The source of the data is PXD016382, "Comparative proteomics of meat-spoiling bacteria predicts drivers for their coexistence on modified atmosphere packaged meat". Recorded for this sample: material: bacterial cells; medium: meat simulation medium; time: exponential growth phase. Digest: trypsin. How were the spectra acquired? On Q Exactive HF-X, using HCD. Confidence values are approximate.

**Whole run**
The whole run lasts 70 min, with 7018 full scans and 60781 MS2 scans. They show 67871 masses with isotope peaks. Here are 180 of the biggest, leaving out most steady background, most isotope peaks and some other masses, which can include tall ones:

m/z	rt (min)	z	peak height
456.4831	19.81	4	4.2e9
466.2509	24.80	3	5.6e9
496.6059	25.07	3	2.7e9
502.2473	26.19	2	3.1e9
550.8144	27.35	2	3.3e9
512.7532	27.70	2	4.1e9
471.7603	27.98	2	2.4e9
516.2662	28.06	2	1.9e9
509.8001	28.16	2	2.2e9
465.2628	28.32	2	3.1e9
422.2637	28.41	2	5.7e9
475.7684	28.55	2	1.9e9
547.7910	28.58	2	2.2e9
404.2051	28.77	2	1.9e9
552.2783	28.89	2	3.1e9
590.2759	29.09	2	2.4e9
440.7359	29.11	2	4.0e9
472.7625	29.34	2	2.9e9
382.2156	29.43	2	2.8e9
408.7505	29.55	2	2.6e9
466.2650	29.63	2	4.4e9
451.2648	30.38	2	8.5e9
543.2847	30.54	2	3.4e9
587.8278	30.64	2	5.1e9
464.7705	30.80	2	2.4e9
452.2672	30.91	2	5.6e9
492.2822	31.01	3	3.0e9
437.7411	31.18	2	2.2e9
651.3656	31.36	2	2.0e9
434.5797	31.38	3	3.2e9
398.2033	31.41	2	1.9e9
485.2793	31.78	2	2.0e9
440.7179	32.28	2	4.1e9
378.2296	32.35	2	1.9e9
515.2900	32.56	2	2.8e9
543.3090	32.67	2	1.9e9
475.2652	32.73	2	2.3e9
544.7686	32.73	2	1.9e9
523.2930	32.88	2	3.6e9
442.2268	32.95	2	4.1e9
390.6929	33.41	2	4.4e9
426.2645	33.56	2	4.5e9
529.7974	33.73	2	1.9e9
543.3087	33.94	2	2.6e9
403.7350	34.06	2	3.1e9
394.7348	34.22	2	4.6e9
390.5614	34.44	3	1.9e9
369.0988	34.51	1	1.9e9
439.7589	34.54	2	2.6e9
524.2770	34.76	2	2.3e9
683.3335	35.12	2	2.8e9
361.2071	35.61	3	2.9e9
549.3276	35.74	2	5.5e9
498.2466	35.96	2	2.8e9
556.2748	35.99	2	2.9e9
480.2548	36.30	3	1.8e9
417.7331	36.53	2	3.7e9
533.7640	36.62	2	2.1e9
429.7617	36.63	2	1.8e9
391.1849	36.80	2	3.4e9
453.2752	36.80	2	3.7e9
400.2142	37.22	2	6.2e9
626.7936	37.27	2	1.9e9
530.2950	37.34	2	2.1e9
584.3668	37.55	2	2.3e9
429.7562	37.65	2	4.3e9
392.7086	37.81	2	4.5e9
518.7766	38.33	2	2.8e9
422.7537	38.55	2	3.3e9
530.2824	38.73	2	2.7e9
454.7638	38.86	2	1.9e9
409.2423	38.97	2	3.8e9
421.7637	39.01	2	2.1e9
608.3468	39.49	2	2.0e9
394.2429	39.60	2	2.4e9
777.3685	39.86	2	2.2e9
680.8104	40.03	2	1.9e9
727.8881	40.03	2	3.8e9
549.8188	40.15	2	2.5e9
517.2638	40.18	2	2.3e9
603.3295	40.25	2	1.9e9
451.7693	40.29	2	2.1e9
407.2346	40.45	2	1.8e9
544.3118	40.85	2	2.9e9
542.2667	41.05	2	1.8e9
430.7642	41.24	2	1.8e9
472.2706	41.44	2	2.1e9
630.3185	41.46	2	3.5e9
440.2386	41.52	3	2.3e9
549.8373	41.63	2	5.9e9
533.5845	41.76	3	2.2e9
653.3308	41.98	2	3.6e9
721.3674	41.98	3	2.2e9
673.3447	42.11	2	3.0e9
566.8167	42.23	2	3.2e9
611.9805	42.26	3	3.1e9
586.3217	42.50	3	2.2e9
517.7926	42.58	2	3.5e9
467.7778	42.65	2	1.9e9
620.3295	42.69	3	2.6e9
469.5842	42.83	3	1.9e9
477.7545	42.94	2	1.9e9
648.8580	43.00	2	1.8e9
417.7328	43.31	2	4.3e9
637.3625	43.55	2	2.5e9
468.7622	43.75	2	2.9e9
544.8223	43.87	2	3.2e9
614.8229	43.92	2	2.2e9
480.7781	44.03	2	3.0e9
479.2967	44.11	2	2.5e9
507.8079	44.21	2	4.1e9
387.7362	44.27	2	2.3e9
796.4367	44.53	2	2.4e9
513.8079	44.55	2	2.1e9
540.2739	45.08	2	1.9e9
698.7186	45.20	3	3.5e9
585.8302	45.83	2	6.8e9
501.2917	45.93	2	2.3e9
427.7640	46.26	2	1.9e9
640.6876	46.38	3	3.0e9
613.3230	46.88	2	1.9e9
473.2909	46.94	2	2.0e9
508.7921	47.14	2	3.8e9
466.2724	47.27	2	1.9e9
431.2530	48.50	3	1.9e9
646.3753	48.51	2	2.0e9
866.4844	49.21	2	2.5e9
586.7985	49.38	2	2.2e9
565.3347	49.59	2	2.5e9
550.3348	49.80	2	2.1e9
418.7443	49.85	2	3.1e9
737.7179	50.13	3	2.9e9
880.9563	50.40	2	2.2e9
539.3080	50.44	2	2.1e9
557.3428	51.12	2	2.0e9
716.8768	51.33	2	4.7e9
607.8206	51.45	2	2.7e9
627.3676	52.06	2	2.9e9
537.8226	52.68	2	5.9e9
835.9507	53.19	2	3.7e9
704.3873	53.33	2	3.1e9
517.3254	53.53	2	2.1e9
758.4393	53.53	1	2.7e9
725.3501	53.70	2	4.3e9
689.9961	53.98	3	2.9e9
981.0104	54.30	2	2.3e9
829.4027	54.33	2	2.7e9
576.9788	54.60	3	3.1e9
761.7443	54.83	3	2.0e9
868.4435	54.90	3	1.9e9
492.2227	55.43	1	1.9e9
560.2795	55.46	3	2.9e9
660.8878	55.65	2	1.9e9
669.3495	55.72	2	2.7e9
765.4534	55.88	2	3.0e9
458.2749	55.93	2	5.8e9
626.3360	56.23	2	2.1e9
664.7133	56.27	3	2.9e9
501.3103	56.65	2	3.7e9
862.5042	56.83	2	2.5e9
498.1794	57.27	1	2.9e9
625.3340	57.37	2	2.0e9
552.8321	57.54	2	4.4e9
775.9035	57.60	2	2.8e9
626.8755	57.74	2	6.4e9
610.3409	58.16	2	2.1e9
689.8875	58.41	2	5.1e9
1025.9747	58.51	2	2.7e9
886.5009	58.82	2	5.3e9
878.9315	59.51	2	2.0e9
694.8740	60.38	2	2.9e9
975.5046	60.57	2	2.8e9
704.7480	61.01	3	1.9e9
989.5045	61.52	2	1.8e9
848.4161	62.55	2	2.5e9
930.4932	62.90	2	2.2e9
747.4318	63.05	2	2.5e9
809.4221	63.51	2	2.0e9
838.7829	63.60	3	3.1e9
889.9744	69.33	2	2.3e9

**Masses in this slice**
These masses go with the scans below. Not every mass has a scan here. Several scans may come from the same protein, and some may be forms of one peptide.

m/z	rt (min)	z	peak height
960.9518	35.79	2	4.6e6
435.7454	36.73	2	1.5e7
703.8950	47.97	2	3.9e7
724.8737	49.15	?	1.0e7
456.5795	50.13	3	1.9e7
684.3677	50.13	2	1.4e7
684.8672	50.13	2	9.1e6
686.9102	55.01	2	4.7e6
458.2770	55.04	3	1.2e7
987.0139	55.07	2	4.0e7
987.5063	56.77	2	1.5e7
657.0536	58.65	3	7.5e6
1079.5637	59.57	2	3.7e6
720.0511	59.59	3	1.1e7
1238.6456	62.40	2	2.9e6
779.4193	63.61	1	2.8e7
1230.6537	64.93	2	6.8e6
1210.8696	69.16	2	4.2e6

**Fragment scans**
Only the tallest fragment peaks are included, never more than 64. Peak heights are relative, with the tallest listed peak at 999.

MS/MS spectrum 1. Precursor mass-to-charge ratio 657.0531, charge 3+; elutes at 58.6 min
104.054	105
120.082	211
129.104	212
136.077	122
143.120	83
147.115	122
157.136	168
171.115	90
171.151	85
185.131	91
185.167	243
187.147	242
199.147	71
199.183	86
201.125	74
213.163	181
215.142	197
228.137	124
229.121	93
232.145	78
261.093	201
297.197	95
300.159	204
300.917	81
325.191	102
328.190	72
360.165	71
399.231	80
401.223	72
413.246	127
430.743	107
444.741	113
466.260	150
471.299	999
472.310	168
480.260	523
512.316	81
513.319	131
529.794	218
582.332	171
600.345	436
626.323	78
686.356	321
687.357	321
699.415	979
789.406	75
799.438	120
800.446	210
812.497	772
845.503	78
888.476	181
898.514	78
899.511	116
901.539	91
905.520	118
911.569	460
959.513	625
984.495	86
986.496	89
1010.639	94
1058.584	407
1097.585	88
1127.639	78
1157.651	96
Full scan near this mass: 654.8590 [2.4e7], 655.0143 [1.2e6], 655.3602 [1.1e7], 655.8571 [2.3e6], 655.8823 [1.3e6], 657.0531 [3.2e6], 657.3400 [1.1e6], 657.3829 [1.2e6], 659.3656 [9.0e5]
Peak assignments: 147.115 (y(1)+ +K) | 471.299 (y(5)+) | 600.345 (y(6)+ +E) | 699.415 (y(7)+ +V) | 812.497 (y(8)+ +L) | 911.569 (y(9)+ +V) | 1010.639 (y(10)+ +V) | 261.093 (b(2)+ +ME) | 360.165 (b(3)+ +V) | 789.406 (b(7)+) | 888.476 (b(8)+ +V) | 444.741 (b(8)++) | 959.513 (b(9)+ +A) | 480.260 (b(9)++) | 1058.584 (b(10)+ +V) | 529.794 (b(10)++) | 1157.651 (b(11)+ +V) | 129.104 (y(1)-H2O+) | 582.332 (y(6)-H2O+) | 143.120 (int. VA-CO) | 171.115 (int. VA) | 171.151 (int. VV-CO) | 185.167 (int. VL-CO) | 199.147 (int. VV) | 201.125 (int. EV-CO) | 213.163 (int. VL) | 228.137 (int. GVA) | 229.121 (int. EV) | 325.191 (int. PGGI) | 401.223 (int. PFGV) | 104.054 (imm M) | 120.082 (imm F)
Top hit: MEVKPFGVAVVLVEPGGIK 99%

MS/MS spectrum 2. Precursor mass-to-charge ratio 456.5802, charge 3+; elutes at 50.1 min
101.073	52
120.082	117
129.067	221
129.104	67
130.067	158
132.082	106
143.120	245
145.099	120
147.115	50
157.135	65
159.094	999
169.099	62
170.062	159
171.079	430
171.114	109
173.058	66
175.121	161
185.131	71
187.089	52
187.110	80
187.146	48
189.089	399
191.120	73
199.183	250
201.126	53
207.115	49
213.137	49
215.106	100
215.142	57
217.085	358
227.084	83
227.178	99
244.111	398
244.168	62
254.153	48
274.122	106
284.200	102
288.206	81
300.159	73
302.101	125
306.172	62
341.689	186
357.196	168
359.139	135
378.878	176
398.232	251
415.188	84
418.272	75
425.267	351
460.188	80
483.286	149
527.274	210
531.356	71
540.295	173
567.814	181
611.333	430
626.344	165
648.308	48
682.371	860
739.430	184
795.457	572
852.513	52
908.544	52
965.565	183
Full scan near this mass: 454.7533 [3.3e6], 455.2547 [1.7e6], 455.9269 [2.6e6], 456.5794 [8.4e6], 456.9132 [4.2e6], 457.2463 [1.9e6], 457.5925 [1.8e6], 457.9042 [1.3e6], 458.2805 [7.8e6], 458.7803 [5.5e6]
Peak assignments: 175.121 (y(1)+ +R) | 288.206 (y(2)+ +L) | 425.267 (y(3)+ +H) | 213.137 (y(3)++) | 540.295 (y(4)+ +D) | 611.333 (y(5)+ +A) | 306.172 (y(5)++) | 682.371 (y(6)+ +A) | 341.689 (y(6)++) | 795.457 (y(7)+ +I) | 398.232 (y(7)++) | 908.544 (y(8)+ +I) | 965.565 (y(9)+ +G) | 483.286 (y(9)++) | 217.085 (b(2)+ +TD) | 460.188 (b(4)+ +WG) | 567.814 (y(10)-NH3++) | 189.089 (a(2)+) | 143.120 (int. GI-CO) | 157.135 (int. IA-CO) | 171.114 (int. GI) | 185.131 (int. IA) | 199.183 (int. II-CO) | 227.178 (int. II) | 244.111 (int. WG) | 284.200 (int. GII) | 357.196 (int. WGI) | 359.139 (int. DWG) | 159.094 (imm W)
Top hit: TDWGIIAADHLR 99%
Likely also present: VDADLIIVGAHSR (3+, m/z 455.93): 215.106 (b(2)+) | 527.274 (y(5)+) | 626.344 (y(6)+) | 739.430 (y(7)+) | 852.513 (y(8)+)

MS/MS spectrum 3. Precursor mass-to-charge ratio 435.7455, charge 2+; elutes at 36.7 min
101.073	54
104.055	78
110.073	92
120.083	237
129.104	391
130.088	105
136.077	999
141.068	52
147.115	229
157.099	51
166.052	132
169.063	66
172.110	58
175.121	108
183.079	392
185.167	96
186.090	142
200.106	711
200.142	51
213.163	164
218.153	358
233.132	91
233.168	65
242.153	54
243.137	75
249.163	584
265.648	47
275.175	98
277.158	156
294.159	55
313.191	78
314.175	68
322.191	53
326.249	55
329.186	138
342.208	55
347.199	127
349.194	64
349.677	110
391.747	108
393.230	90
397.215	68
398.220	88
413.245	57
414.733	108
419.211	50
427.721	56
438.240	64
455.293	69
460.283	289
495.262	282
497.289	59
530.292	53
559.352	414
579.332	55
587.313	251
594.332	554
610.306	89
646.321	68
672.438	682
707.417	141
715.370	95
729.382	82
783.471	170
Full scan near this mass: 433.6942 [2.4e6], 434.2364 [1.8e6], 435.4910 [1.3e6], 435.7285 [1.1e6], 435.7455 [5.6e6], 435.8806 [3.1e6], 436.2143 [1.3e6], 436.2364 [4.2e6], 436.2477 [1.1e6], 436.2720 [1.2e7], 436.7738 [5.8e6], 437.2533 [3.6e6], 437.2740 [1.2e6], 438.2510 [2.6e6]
Peak assignments: 147.115 (y(1)+ +K) | 218.153 (y(2)+ +A) | 275.175 (y(3)+ +G) | 438.240 (y(4)+ +Y) | 495.262 (y(5)+ +G) | 594.332 (y(6)+ +V) | 707.417 (y(7)+ +L) | 277.158 (b(2)+ +YL) | 129.104 (y(1)-H2O+) | 130.088 (y(1)-NH3+) | 200.142 (y(2)-H2O+) | 249.163 (a(2)+) | 136.077 (imm Y)
Top hit: YLVGYGAK 99%

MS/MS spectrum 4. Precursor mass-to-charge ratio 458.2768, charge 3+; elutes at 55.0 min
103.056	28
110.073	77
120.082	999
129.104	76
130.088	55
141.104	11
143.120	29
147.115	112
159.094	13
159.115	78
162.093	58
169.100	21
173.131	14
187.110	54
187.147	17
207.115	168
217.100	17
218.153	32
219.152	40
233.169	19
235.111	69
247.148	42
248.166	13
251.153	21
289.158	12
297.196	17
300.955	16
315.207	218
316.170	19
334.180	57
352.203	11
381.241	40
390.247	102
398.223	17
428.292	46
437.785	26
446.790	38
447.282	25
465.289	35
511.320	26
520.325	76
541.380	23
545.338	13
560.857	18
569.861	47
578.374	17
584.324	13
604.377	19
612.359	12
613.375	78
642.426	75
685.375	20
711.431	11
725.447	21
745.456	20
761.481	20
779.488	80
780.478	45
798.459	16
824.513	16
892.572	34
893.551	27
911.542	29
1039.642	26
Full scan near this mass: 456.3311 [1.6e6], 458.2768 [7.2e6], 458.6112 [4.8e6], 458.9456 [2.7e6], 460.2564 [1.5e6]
Peak assignments: 147.115 (y(1)+ +K) | 218.153 (y(2)+ +A) | 315.207 (y(3)+ +P) | 428.292 (y(4)+ +L) | 541.380 (y(5)+ +I) | 642.426 (y(6)+ +T) | 779.488 (y(7)+ +H) | 390.247 (y(7)++) | 892.572 (y(8)+ +L) | 446.790 (y(8)++) | 1039.642 (y(9)+ +F) | 520.325 (y(9)++) | 569.861 (y(10)++ +V) | 613.375 (y(11)++ +S) | 235.111 (b(2)+ +FS) | 334.180 (b(3)+ +V) | 129.104 (y(1)-H2O+) | 130.088 (y(1)-NH3+) | 297.196 (y(3)-H2O+) | 761.481 (y(7)-H2O+) | 381.241 (y(7)-H2O++) | 437.785 (y(8)-H2O++) | 511.320 (y(9)-H2O++) | 560.857 (y(10)-H2O++) | 604.377 (y(11)-H2O++) | 217.100 (b(2)-H2O+) | 316.170 (b(3)-H2O+) | 207.115 (a(2)+) | 141.104 (int. PA-CO) | 159.115 (int. SV-CO) | 169.100 (int. PA) | 187.110 (int. SV) | 219.152 (int. VF-CO) | 247.148 (int. VF) | 251.153 (int. LH) | 352.203 (int. LHT) | 398.223 (int. FLH) | 465.289 (int. LHTI) | 110.073 (imm H) | 120.082 (imm F)
Top hit: FSVFLHTILPAK 99%

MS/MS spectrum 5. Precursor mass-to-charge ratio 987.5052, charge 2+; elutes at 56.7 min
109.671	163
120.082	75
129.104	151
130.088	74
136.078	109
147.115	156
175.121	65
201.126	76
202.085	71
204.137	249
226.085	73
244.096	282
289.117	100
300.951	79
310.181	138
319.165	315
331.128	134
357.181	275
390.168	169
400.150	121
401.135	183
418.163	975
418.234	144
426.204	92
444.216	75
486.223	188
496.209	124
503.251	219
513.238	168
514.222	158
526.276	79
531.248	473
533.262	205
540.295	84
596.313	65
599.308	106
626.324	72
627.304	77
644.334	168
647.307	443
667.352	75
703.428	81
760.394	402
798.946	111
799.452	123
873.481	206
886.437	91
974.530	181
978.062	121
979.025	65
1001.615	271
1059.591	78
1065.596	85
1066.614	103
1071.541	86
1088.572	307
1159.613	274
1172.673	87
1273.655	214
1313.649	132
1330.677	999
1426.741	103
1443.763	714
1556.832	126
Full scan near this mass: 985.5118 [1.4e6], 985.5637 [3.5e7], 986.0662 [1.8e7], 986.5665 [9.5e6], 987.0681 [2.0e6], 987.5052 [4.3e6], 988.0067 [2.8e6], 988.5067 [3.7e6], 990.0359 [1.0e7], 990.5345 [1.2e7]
Peak assignments: 147.115 (y(1)+ +K) | 204.137 (y(2)+ +G) | 319.165 (y(3)+ +N[Deamidated]) | 418.234 (y(4)+ +V) | 533.262 (y(5)+ +D) | 647.307 (y(6)+ +N) | 760.394 (y(7)+ +L) | 873.481 (y(8)+ +L) | 974.530 (y(9)+ +T) | 1088.572 (y(10)+ +N) | 1159.613 (y(11)+ +A) | 1273.655 (y(12)+ +N) | 1330.677 (y(13)+ +G) | 1443.763 (y(14)+ +L) | 289.117 (b(3)+ +SSN) | 418.163 (b(4)+ +E) | 531.248 (b(5)+ +I) | 644.334 (b(6)+ +L) | 886.437 (b(9)+ +GNA) | 129.104 (y(1)-H2O+) | 130.088 (y(1)-NH3+) | 1071.541 (y(10)-NH3+) | 1313.649 (y(13)-NH3+) | 1426.741 (y(14)-NH3+) | 400.150 (b(4)-H2O+) | 401.135 (b(4)-NH3+) | 513.238 (b(5)-H2O+) | 514.222 (b(5)-NH3+) | 626.324 (b(6)-H2O+) | 627.304 (b(6)-NH3+) | 390.168 (a(4)+) | 503.251 (a(5)+) | 202.085 (int. SN) | 226.085 (int. NE-H2O) | 244.096 (int. NE) | 331.128 (int. SNE) | 357.181 (int. NEI) | 444.216 (int. SNEI)
Top hit: SSNEILGNANTLLNDVN[Deamidated]GK 99%

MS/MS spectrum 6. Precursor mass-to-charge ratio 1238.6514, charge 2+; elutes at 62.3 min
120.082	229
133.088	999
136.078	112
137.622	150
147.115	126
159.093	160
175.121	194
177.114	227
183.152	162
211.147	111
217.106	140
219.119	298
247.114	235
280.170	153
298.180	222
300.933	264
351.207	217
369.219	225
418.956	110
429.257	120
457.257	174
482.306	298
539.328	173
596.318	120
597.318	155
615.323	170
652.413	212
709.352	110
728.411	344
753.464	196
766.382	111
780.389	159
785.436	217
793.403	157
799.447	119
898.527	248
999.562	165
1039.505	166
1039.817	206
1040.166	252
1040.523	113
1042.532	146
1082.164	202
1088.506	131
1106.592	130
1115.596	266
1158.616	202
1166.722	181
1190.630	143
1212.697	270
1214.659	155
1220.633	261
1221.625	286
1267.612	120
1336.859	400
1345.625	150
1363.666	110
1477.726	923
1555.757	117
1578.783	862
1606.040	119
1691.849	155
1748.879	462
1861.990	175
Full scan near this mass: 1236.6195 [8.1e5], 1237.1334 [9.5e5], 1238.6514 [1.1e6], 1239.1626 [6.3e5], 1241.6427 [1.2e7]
Peak assignments: 147.115 (y(1)+ +K) | 793.403 (y(7)+) | 1477.726 (y(13)+) | 1578.783 (y(14)+ +T) | 1691.849 (y(15)+ +I) | 1748.879 (y(16)+ +G) | 1861.990 (y(17)+ +L) | 1115.596 (y(21)++) | 247.114 (b(2)+ +M[Oxidation]V) | 457.257 (b(4)+ +PL) | 615.323 (b(6)+ +SA) | 728.411 (b(7)+ +L) | 785.436 (b(8)+ +G) | 898.527 (b(9)+ +I) | 999.562 (b(10)+ +T) | 1363.666 (y(12)-NH3+) | 1106.592 (y(21)-H2O++) | 280.170 (b(3)-CH4SO+) | 597.318 (b(6)-H2O+) | 219.119 (a(2)+) | 429.257 (a(4)+) | 298.180 (int. PLS) | 369.219 (int. PLSA) | 482.306 (int. PLSAL) | 539.328 (int. PLSALG)
Top hit: M[Oxidation]VPLSALGITPIEMDVTDETSIK 90%

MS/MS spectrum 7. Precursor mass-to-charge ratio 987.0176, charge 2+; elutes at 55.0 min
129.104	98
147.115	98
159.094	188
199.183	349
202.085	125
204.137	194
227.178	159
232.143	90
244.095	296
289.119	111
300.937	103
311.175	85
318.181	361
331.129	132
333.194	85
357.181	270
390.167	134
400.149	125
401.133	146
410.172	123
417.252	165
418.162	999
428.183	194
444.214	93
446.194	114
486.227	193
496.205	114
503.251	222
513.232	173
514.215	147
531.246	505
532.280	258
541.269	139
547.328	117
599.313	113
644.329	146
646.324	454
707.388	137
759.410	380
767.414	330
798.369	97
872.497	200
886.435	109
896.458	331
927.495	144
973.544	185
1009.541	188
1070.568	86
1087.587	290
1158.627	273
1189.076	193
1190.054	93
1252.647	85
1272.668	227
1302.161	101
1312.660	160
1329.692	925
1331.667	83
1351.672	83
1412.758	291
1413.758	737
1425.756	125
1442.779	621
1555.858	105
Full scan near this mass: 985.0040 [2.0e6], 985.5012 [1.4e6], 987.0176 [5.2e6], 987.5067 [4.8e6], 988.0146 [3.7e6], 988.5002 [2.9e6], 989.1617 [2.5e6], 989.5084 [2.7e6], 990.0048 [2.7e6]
Compared with scan 5, this peptide measures about 0.98 Da lighter. The peaks in common include that scan's b(3)+, b(4)+, b(5)+, b(6)+, b(9)+, y(1)+ and y(2)+. Shifted by that mass: scan 5's y(3)+ to 318.181, y(4)+ to 417.252, y(5)+ to 532.280, y(6)+ to 646.324, y(7)+ to 759.410.
Peak assignments: 147.115 (y(1)+ +K) | 204.137 (y(2)+ +G) | 318.181 (y(3)+ +N) | 417.252 (y(4)+ +V) | 532.280 (y(5)+ +D) | 646.324 (y(6)+ +N) | 759.410 (y(7)+ +L) | 872.497 (y(8)+ +L) | 973.544 (y(9)+ +T) | 1087.587 (y(10)+ +N) | 1158.627 (y(11)+ +A) | 1272.668 (y(12)+ +N) | 1329.692 (y(13)+ +G) | 1442.779 (y(14)+ +L) | 1555.858 (y(15)+ +I) | 289.119 (b(3)+ +SSN) | 418.162 (b(4)+ +E) | 531.246 (b(5)+ +I) | 644.329 (b(6)+ +L) | 886.435 (b(9)+ +GNA) | 129.104 (y(1)-H2O+) | 1070.568 (y(10)-NH3+) | 1312.660 (y(13)-NH3+) | 1425.756 (y(14)-NH3+) | 400.149 (b(4)-H2O+) | 401.133 (b(4)-NH3+) | 513.232 (b(5)-H2O+) | 514.215 (b(5)-NH3+) | 798.369 (b(8)-NH3+) | 390.167 (a(4)+) | 503.251 (a(5)+) | 199.183 (int. IL-CO) | 202.085 (int. SN) | 227.178 (int. IL) | 244.095 (int. NE) | 331.129 (int. SNE) | 357.181 (int. NEI) | 444.214 (int. SNEI)
Top hit: SSNEILGNANTLLNDVNGK 99%

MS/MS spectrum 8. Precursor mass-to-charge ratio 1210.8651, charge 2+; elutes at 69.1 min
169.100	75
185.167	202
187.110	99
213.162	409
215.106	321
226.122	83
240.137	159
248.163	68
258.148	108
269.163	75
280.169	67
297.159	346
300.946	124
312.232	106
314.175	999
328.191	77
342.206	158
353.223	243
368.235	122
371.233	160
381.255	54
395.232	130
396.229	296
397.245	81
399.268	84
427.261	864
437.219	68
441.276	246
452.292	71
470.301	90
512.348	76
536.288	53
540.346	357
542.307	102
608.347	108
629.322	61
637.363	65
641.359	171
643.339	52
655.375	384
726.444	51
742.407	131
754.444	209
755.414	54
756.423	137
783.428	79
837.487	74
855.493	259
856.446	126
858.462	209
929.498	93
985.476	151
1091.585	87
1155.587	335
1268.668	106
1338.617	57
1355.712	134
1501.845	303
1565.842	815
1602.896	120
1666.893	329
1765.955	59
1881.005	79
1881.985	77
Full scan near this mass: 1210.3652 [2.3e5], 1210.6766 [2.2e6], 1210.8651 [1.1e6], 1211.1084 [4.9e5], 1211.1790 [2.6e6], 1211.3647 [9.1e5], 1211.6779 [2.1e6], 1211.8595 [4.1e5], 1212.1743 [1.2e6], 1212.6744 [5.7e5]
Peak assignments: nothing assigned
Top hit: unknown

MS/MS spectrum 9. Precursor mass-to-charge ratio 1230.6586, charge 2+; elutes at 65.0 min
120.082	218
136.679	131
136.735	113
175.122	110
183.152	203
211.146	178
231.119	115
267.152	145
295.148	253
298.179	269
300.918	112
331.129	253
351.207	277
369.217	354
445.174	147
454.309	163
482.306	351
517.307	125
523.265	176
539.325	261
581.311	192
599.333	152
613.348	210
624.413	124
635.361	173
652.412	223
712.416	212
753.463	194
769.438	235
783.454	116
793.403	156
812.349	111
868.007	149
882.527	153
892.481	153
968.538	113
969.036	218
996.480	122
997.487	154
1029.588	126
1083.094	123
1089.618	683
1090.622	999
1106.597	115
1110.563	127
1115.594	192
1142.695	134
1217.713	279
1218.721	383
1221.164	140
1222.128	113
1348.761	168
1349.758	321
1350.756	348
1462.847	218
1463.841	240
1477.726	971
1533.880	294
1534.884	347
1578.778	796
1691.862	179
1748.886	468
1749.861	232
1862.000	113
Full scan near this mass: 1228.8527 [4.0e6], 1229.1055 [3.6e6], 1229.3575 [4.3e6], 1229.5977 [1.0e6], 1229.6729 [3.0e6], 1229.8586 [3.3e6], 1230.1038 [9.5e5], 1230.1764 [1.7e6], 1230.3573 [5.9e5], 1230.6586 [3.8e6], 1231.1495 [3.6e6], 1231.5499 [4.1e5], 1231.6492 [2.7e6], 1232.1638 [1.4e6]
Compared with scan 6, this peptide measures about 15.99 Da lighter. Recurring here: that scan's y(7)+, y(13)+, y(14)+, y(15)+, y(16)+ and y(21)++. Moved by the same mass: that scan's b(6)+ to 599.333, b(7)+ to 712.416, b(8)+ to 769.438, b(9)+ to 882.527.
Peak assignments: 793.403 (y(7)+) | 892.481 (y(8)+ +V) | 1477.726 (y(13)+) | 1578.778 (y(14)+ +T) | 1691.862 (y(15)+ +I) | 1748.886 (y(16)+ +G) | 1115.594 (y(21)++) | 231.119 (b(2)+ +MV) | 599.333 (b(6)+) | 712.416 (b(7)+ +L) | 769.438 (b(8)+ +G) | 882.527 (b(9)+ +I) | 1106.597 (y(21)-H2O++) | 1222.128 (prec-NH3++) | 298.179 (int. PLS) | 369.217 (int. PLSA) | 482.306 (int. PLSAL) | 539.325 (int. PLSALG)
Top hit: MVPLSALGITPIEMDVTDETSIK 90%
Likely also present: FFIDSDSIALMKPTAALLNFSR (2+, m/z 1229.16): 175.122 (y(1)+) | 295.148 (b(2)+) | 523.265 (b(4)+) | 996.480 (b(9)+) | 1089.618 (y(10)+) | 1217.713 (y(11)+) | 1348.761 (y(12)+)

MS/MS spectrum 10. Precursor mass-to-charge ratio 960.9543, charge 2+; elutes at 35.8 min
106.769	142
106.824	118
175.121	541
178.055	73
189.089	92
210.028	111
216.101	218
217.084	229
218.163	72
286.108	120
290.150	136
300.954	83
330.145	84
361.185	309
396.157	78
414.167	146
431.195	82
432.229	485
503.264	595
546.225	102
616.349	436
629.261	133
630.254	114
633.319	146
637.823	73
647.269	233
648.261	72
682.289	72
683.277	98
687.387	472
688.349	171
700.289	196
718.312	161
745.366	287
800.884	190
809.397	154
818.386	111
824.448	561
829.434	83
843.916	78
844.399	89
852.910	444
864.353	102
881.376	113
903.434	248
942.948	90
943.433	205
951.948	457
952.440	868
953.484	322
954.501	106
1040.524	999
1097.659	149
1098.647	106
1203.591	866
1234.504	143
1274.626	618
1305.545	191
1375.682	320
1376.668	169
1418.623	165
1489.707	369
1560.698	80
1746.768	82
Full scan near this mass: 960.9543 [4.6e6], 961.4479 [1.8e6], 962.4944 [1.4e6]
Peak assignments: 175.121 (y(1)+ +R) | 290.150 (y(2)+ +D) | 361.185 (y(3)+ +A) | 432.229 (y(4)+ +A) | 503.264 (y(5)+ +A) | 616.349 (y(6)+ +L) | 687.387 (y(7)+ +A) | 824.448 (y(8)+ +H) | 953.484 (y(9)+ +E) | 1040.524 (y(10)+ +S) | 1203.591 (y(11)+ +Y) | 1274.626 (y(12)+ +A) | 637.823 (y(12)++) | 1375.682 (y(13)+ +T) | 688.349 (y(13)++) | 1489.707 (y(14)+ +N) | 745.366 (y(14)++) | 809.397 (y(15)++ +Q) | 852.910 (y(16)++ +S) | 903.434 (y(17)++ +T) | 217.084 (b(2)+ +DT) | 546.225 (b(5)+ +SQN) | 647.269 (b(6)+ +T) | 718.312 (b(7)+ +A) | 881.376 (b(8)+ +Y) | 1234.504 (b(11)+ +SEH) | 1305.545 (b(12)+ +A) | 1418.623 (b(13)+ +L) | 1560.698 (b(15)+ +AA) | 1746.768 (b(17)+ +AD) | 800.884 (y(15)-NH3++) | 843.916 (y(16)-H2O++) | 844.399 (y(16)-NH3++) | 286.108 (b(3)-H2O+) | 414.167 (b(4)-H2O+) | 629.261 (b(6)-H2O+) | 630.254 (b(6)-NH3+) | 700.289 (b(7)-H2O+) | 864.353 (b(8)-NH3+) | 189.089 (a(2)+) | 951.948 (prec-H2O++) | 952.440 (prec-NH3++) | 216.101 (int. SQ) | 330.145 (int. SQN) | 431.195 (int. TSQN)
Top hit: DTSQNTAYSEHALAAADR 99%

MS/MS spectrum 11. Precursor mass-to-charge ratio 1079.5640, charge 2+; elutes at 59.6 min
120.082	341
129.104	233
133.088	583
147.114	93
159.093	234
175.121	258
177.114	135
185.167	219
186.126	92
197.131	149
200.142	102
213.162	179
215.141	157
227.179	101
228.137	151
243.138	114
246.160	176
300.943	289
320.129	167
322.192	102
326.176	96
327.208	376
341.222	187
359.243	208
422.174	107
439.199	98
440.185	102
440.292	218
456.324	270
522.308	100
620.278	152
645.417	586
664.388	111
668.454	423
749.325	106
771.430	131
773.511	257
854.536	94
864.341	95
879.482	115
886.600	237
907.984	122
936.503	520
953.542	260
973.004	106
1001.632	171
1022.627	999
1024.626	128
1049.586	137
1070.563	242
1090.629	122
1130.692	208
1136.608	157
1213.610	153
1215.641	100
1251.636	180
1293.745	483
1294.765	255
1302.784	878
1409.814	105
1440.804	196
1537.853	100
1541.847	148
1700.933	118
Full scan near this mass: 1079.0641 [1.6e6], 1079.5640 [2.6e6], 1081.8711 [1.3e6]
Peak assignments: 175.121 (y(1)+ +R) | 322.192 (y(2)+ +F) | 645.417 (y(5)+ +PLI) | 773.511 (y(6)+ +K) | 886.600 (y(7)+ +I) | 1001.632 (y(8)+ +D) | 1293.745 (y(10)+ +YE) | 1440.804 (y(11)+ +F) | 1541.847 (y(12)+ +T) | 771.430 (y(12)++) | 907.984 (y(15)++ +SGE) | 215.141 (b(2)+ +LT) | 197.131 (b(2)-H2O+) | 326.176 (b(3)-H2O+) | 1070.563 (prec-H2O++) | 422.174 (int. FYE-H2O) | 440.185 (int. FYE) | 120.082 (imm F)
Top hit: LTESGETFYEDIKPLIFR 90%

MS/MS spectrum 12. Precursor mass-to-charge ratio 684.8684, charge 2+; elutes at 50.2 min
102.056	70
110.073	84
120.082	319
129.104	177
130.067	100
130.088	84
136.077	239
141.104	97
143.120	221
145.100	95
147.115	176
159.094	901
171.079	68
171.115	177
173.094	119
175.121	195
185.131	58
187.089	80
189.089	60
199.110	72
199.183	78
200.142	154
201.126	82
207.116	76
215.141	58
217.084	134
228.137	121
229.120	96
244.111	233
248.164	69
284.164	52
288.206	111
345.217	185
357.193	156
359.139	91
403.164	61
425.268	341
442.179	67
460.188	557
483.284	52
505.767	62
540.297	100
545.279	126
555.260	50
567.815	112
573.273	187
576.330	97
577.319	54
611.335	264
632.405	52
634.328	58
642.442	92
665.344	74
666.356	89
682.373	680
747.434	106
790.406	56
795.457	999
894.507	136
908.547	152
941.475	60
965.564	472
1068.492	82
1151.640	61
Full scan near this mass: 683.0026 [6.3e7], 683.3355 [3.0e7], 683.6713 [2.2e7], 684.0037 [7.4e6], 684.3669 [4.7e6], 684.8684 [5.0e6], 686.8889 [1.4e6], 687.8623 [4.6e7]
Peak assignments: 175.121 (y(1)+ +R) | 288.206 (y(2)+ +L) | 425.268 (y(3)+ +H) | 540.297 (y(4)+ +D) | 611.335 (y(5)+ +A) | 682.373 (y(6)+ +A) | 795.457 (y(7)+ +I) | 908.547 (y(8)+ +I) | 965.564 (y(9)+ +G) | 483.284 (y(9)++) | 1151.640 (y(10)+ +W) | 576.330 (y(10)++) | 217.084 (b(2)+ +TD) | 403.164 (b(3)+ +W) | 460.188 (b(4)+ +G) | 573.273 (b(5)+ +I) | 665.344 (y(6)-NH3+) | 567.815 (y(10)-NH3++) | 442.179 (b(4)-H2O+) | 555.260 (b(5)-H2O+) | 189.089 (a(2)+) | 545.279 (a(5)+) | 143.120 (int. GI-CO) | 171.115 (int. GI) | 185.131 (int. IA) | 244.111 (int. WG) | 357.193 (int. WGI) | 359.139 (int. DWG) | 110.073 (imm H) | 159.094 (imm W)
Top hit: TDWGIIAADHLR picked at isotope +1 99%

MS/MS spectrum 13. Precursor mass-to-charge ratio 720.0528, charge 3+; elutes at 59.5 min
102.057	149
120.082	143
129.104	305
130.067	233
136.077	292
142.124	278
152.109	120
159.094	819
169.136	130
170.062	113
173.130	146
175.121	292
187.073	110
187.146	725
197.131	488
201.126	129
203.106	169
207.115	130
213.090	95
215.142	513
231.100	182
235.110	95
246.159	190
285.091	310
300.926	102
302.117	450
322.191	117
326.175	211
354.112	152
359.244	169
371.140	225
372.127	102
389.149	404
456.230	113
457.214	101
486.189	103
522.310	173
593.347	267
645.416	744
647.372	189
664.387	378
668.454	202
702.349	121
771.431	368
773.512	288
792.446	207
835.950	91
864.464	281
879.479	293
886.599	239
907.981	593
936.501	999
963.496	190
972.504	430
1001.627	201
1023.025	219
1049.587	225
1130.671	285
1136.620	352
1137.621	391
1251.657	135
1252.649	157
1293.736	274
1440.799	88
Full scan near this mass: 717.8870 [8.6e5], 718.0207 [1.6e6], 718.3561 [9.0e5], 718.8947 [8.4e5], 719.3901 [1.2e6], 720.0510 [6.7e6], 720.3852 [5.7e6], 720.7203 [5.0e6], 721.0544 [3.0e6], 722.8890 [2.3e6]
The same neutral mass as scan 11, at another charge and at about the same time. The peaks in common include scan 11's y(5)+, y(6)+, y(7)+, y(8)+, y(10)+, y(11)+, y(12)++ and y(15)++.
Peak assignments: 175.121 (y(1)+ +R) | 322.191 (y(2)+ +F) | 645.416 (y(5)+ +PLI) | 773.512 (y(6)+ +K) | 886.599 (y(7)+ +I) | 1001.627 (y(8)+ +D) | 1130.671 (y(9)+ +E) | 1293.736 (y(10)+ +Y) | 647.372 (y(10)++) | 1440.799 (y(11)+ +F) | 771.431 (y(12)++ +T) | 835.950 (y(13)++ +E) | 864.464 (y(14)++ +G) | 907.981 (y(15)++ +S) | 972.504 (y(16)++ +E) | 1023.025 (y(17)++ +T) | 215.142 (b(2)+ +LT) | 963.496 (y(16)-H2O++) | 197.131 (b(2)-H2O+) | 326.175 (b(3)-H2O+) | 187.146 (a(2)+) | 187.073 (int. GE) | 203.106 (int. TE-CO) | 213.090 (int. TE-H2O) | 231.100 (int. TE) | 102.057 (imm E) | 120.082 (imm F) | 136.077 (imm Y)
Top hit: LTESGETFYEDIKPLIFR 99%

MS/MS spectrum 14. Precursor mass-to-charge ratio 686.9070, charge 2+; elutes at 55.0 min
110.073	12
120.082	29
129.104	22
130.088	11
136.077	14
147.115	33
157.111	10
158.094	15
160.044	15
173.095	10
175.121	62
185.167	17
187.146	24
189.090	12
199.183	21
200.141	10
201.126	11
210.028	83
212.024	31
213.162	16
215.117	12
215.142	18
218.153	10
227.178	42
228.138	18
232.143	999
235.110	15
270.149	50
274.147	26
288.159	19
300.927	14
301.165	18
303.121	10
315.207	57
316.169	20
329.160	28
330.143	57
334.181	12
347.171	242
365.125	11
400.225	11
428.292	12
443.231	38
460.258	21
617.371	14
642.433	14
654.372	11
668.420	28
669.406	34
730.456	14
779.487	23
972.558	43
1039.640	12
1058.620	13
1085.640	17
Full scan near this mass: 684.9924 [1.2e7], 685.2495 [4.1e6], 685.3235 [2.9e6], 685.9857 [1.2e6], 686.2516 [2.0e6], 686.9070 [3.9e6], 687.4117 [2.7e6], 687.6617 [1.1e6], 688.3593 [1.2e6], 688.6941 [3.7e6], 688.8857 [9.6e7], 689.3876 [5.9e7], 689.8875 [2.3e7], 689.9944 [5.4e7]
The same neutral mass as scan 4, at another charge and at about the same time. The peaks in common include scan 4's b(3)+, y(1)+, y(2)+, y(3)+, y(4)+, y(6)+, y(7)+ and y(9)+.
Peak assignments: 147.115 (y(1)+ +K) | 218.153 (y(2)+ +A) | 315.207 (y(3)+ +P) | 428.292 (y(4)+ +L) | 642.433 (y(6)+ +TI) | 779.487 (y(7)+ +H) | 1039.640 (y(9)+ +FL) | 235.110 (b(2)+ +FS) | 334.181 (b(3)+ +V) | 1058.620 (b(9)+) | 129.104 (y(1)-H2O+) | 130.088 (y(1)-NH3+) | 200.141 (y(2)-H2O+) | 201.126 (y(2)-NH3+) | 316.169 (b(3)-H2O+) | 110.073 (imm H) | 120.082 (imm F)
Top hit: FSVFLHTILPAK 90%
Likely also present: STVIGNALANITAK (2+, m/z 686.90): 189.090 (b(2)+) | 288.159 (b(3)+) | 617.371 (y(6)+) | 730.456 (y(7)+) | 972.558 (y(10)+) | 1085.640 (y(11)+)

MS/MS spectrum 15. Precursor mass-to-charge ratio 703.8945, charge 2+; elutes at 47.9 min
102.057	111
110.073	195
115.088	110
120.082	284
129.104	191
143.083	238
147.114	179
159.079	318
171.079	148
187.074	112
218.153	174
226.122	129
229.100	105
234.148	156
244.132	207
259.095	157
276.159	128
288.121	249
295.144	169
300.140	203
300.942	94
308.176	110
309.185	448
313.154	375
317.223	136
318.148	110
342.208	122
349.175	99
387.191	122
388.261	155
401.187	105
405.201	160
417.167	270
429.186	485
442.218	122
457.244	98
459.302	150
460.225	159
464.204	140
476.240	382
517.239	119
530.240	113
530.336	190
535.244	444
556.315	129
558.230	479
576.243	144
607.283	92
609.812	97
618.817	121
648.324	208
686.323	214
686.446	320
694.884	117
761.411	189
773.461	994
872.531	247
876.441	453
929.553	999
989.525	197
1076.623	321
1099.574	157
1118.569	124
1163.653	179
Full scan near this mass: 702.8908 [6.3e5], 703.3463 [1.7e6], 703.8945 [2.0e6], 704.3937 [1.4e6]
Peak assignments: 147.114 (y(1)+ +K) | 218.153 (y(2)+ +A) | 317.223 (y(3)+ +V) | 388.261 (y(4)+ +A) | 459.302 (y(5)+ +A) | 530.336 (y(6)+ +A) | 773.461 (y(9)+ +SGV) | 872.531 (y(10)+ +V) | 929.553 (y(11)+ +G) | 1076.623 (y(12)+ +F) | 1163.653 (y(13)+ +S) | 143.083 (b(2)+ +AA) | 244.132 (b(3)+ +T) | 129.104 (y(1)-H2O+) | 226.122 (b(3)-H2O+) | 313.154 (b(4)-H2O+) | 460.225 (b(5)-H2O+) | 115.088 (a(2)+) | 694.884 (prec-H2O++) | 120.082 (imm F)
Top hit: AATSFGVSGVAAAVAK 99%
Likely also present: TGEEIDLIADDSK (2+, m/z 703.35): 159.079 (b(2)+) | 234.148 (y(2)+) | 288.121 (b(3)+) | 349.175 (y(3)+) | 417.167 (b(4)+) | 464.204 (y(4)+) | 535.244 (y(5)+) | 648.324 (y(6)+) | 761.411 (y(7)+) | 876.441 (y(8)+) | 989.525 (y(9)+) | 1118.569 (y(10)+)

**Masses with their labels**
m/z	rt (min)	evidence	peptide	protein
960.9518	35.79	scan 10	DTSQNTAYSEHALAAADR	Oxidoreductase (A0AB35FXA2)
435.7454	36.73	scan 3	YLVGYGAK	Oxidoreductase (A0AB35FXA2)
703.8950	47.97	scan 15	AATSFGVSGVAAAVAK	DUF948 domain-containing protein (A0AB35FX69)
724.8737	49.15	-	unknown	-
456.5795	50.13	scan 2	TDWGIIAADHLR	Oxidoreductase (A0AB35FXA2)
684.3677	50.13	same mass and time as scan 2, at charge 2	TDWGIIAADHLR	Oxidoreductase (A0AB35FXA2)
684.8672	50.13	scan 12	TDWGIIAADHLR picked at isotope +1	Oxidoreductase (A0AB35FXA2)
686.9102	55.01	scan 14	FSVFLHTILPAK	Oxidoreductase (A0AB35FXA2)
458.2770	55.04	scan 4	FSVFLHTILPAK	Oxidoreductase (A0AB35FXA2)
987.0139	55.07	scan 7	SSNEILGNANTLLNDVNGK	DUF948 domain-containing protein (A0AB35FX69)
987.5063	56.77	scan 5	SSNEILGNANTLLNDVN[Deamidated]GK	DUF948 domain-containing protein (A0AB35FX69)
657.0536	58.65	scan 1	MEVKPFGVAVVLVEPGGIK	Oxidoreductase (A0AB35FXA2)
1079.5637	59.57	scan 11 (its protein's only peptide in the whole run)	LTESGETFYEDIKPLIFR	LysR family transcriptional regulator (A0AB35FX63) (rests on one peptide)
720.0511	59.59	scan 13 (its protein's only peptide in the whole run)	LTESGETFYEDIKPLIFR	LysR family transcriptional regulator (A0AB35FX63) (rests on one peptide)
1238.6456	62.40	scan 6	M[Oxidation]VPLSALGITPIEMDVTDETSIK	Oxidoreductase (A0AB35FXA2)
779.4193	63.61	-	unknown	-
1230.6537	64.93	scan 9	MVPLSALGITPIEMDVTDETSIK	Oxidoreductase (A0AB35FXA2)
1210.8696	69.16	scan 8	unknown	-

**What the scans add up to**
- Scans 1, 2, 3, 4, 6, 9, 10, 12 and 14: 6 peptides of Oxidoreductase (KII88_00475, A0AB35FXA2). These scans cover residues 41-63, 163-211 and 244-263 of its 273 residues.
- Scans 5, 7 and 15: 2 peptides of DUF948 domain-containing protein (KII88_01600, A0AB35FX69). These scans cover residues 46-64 and 101-116 of its 137 residues.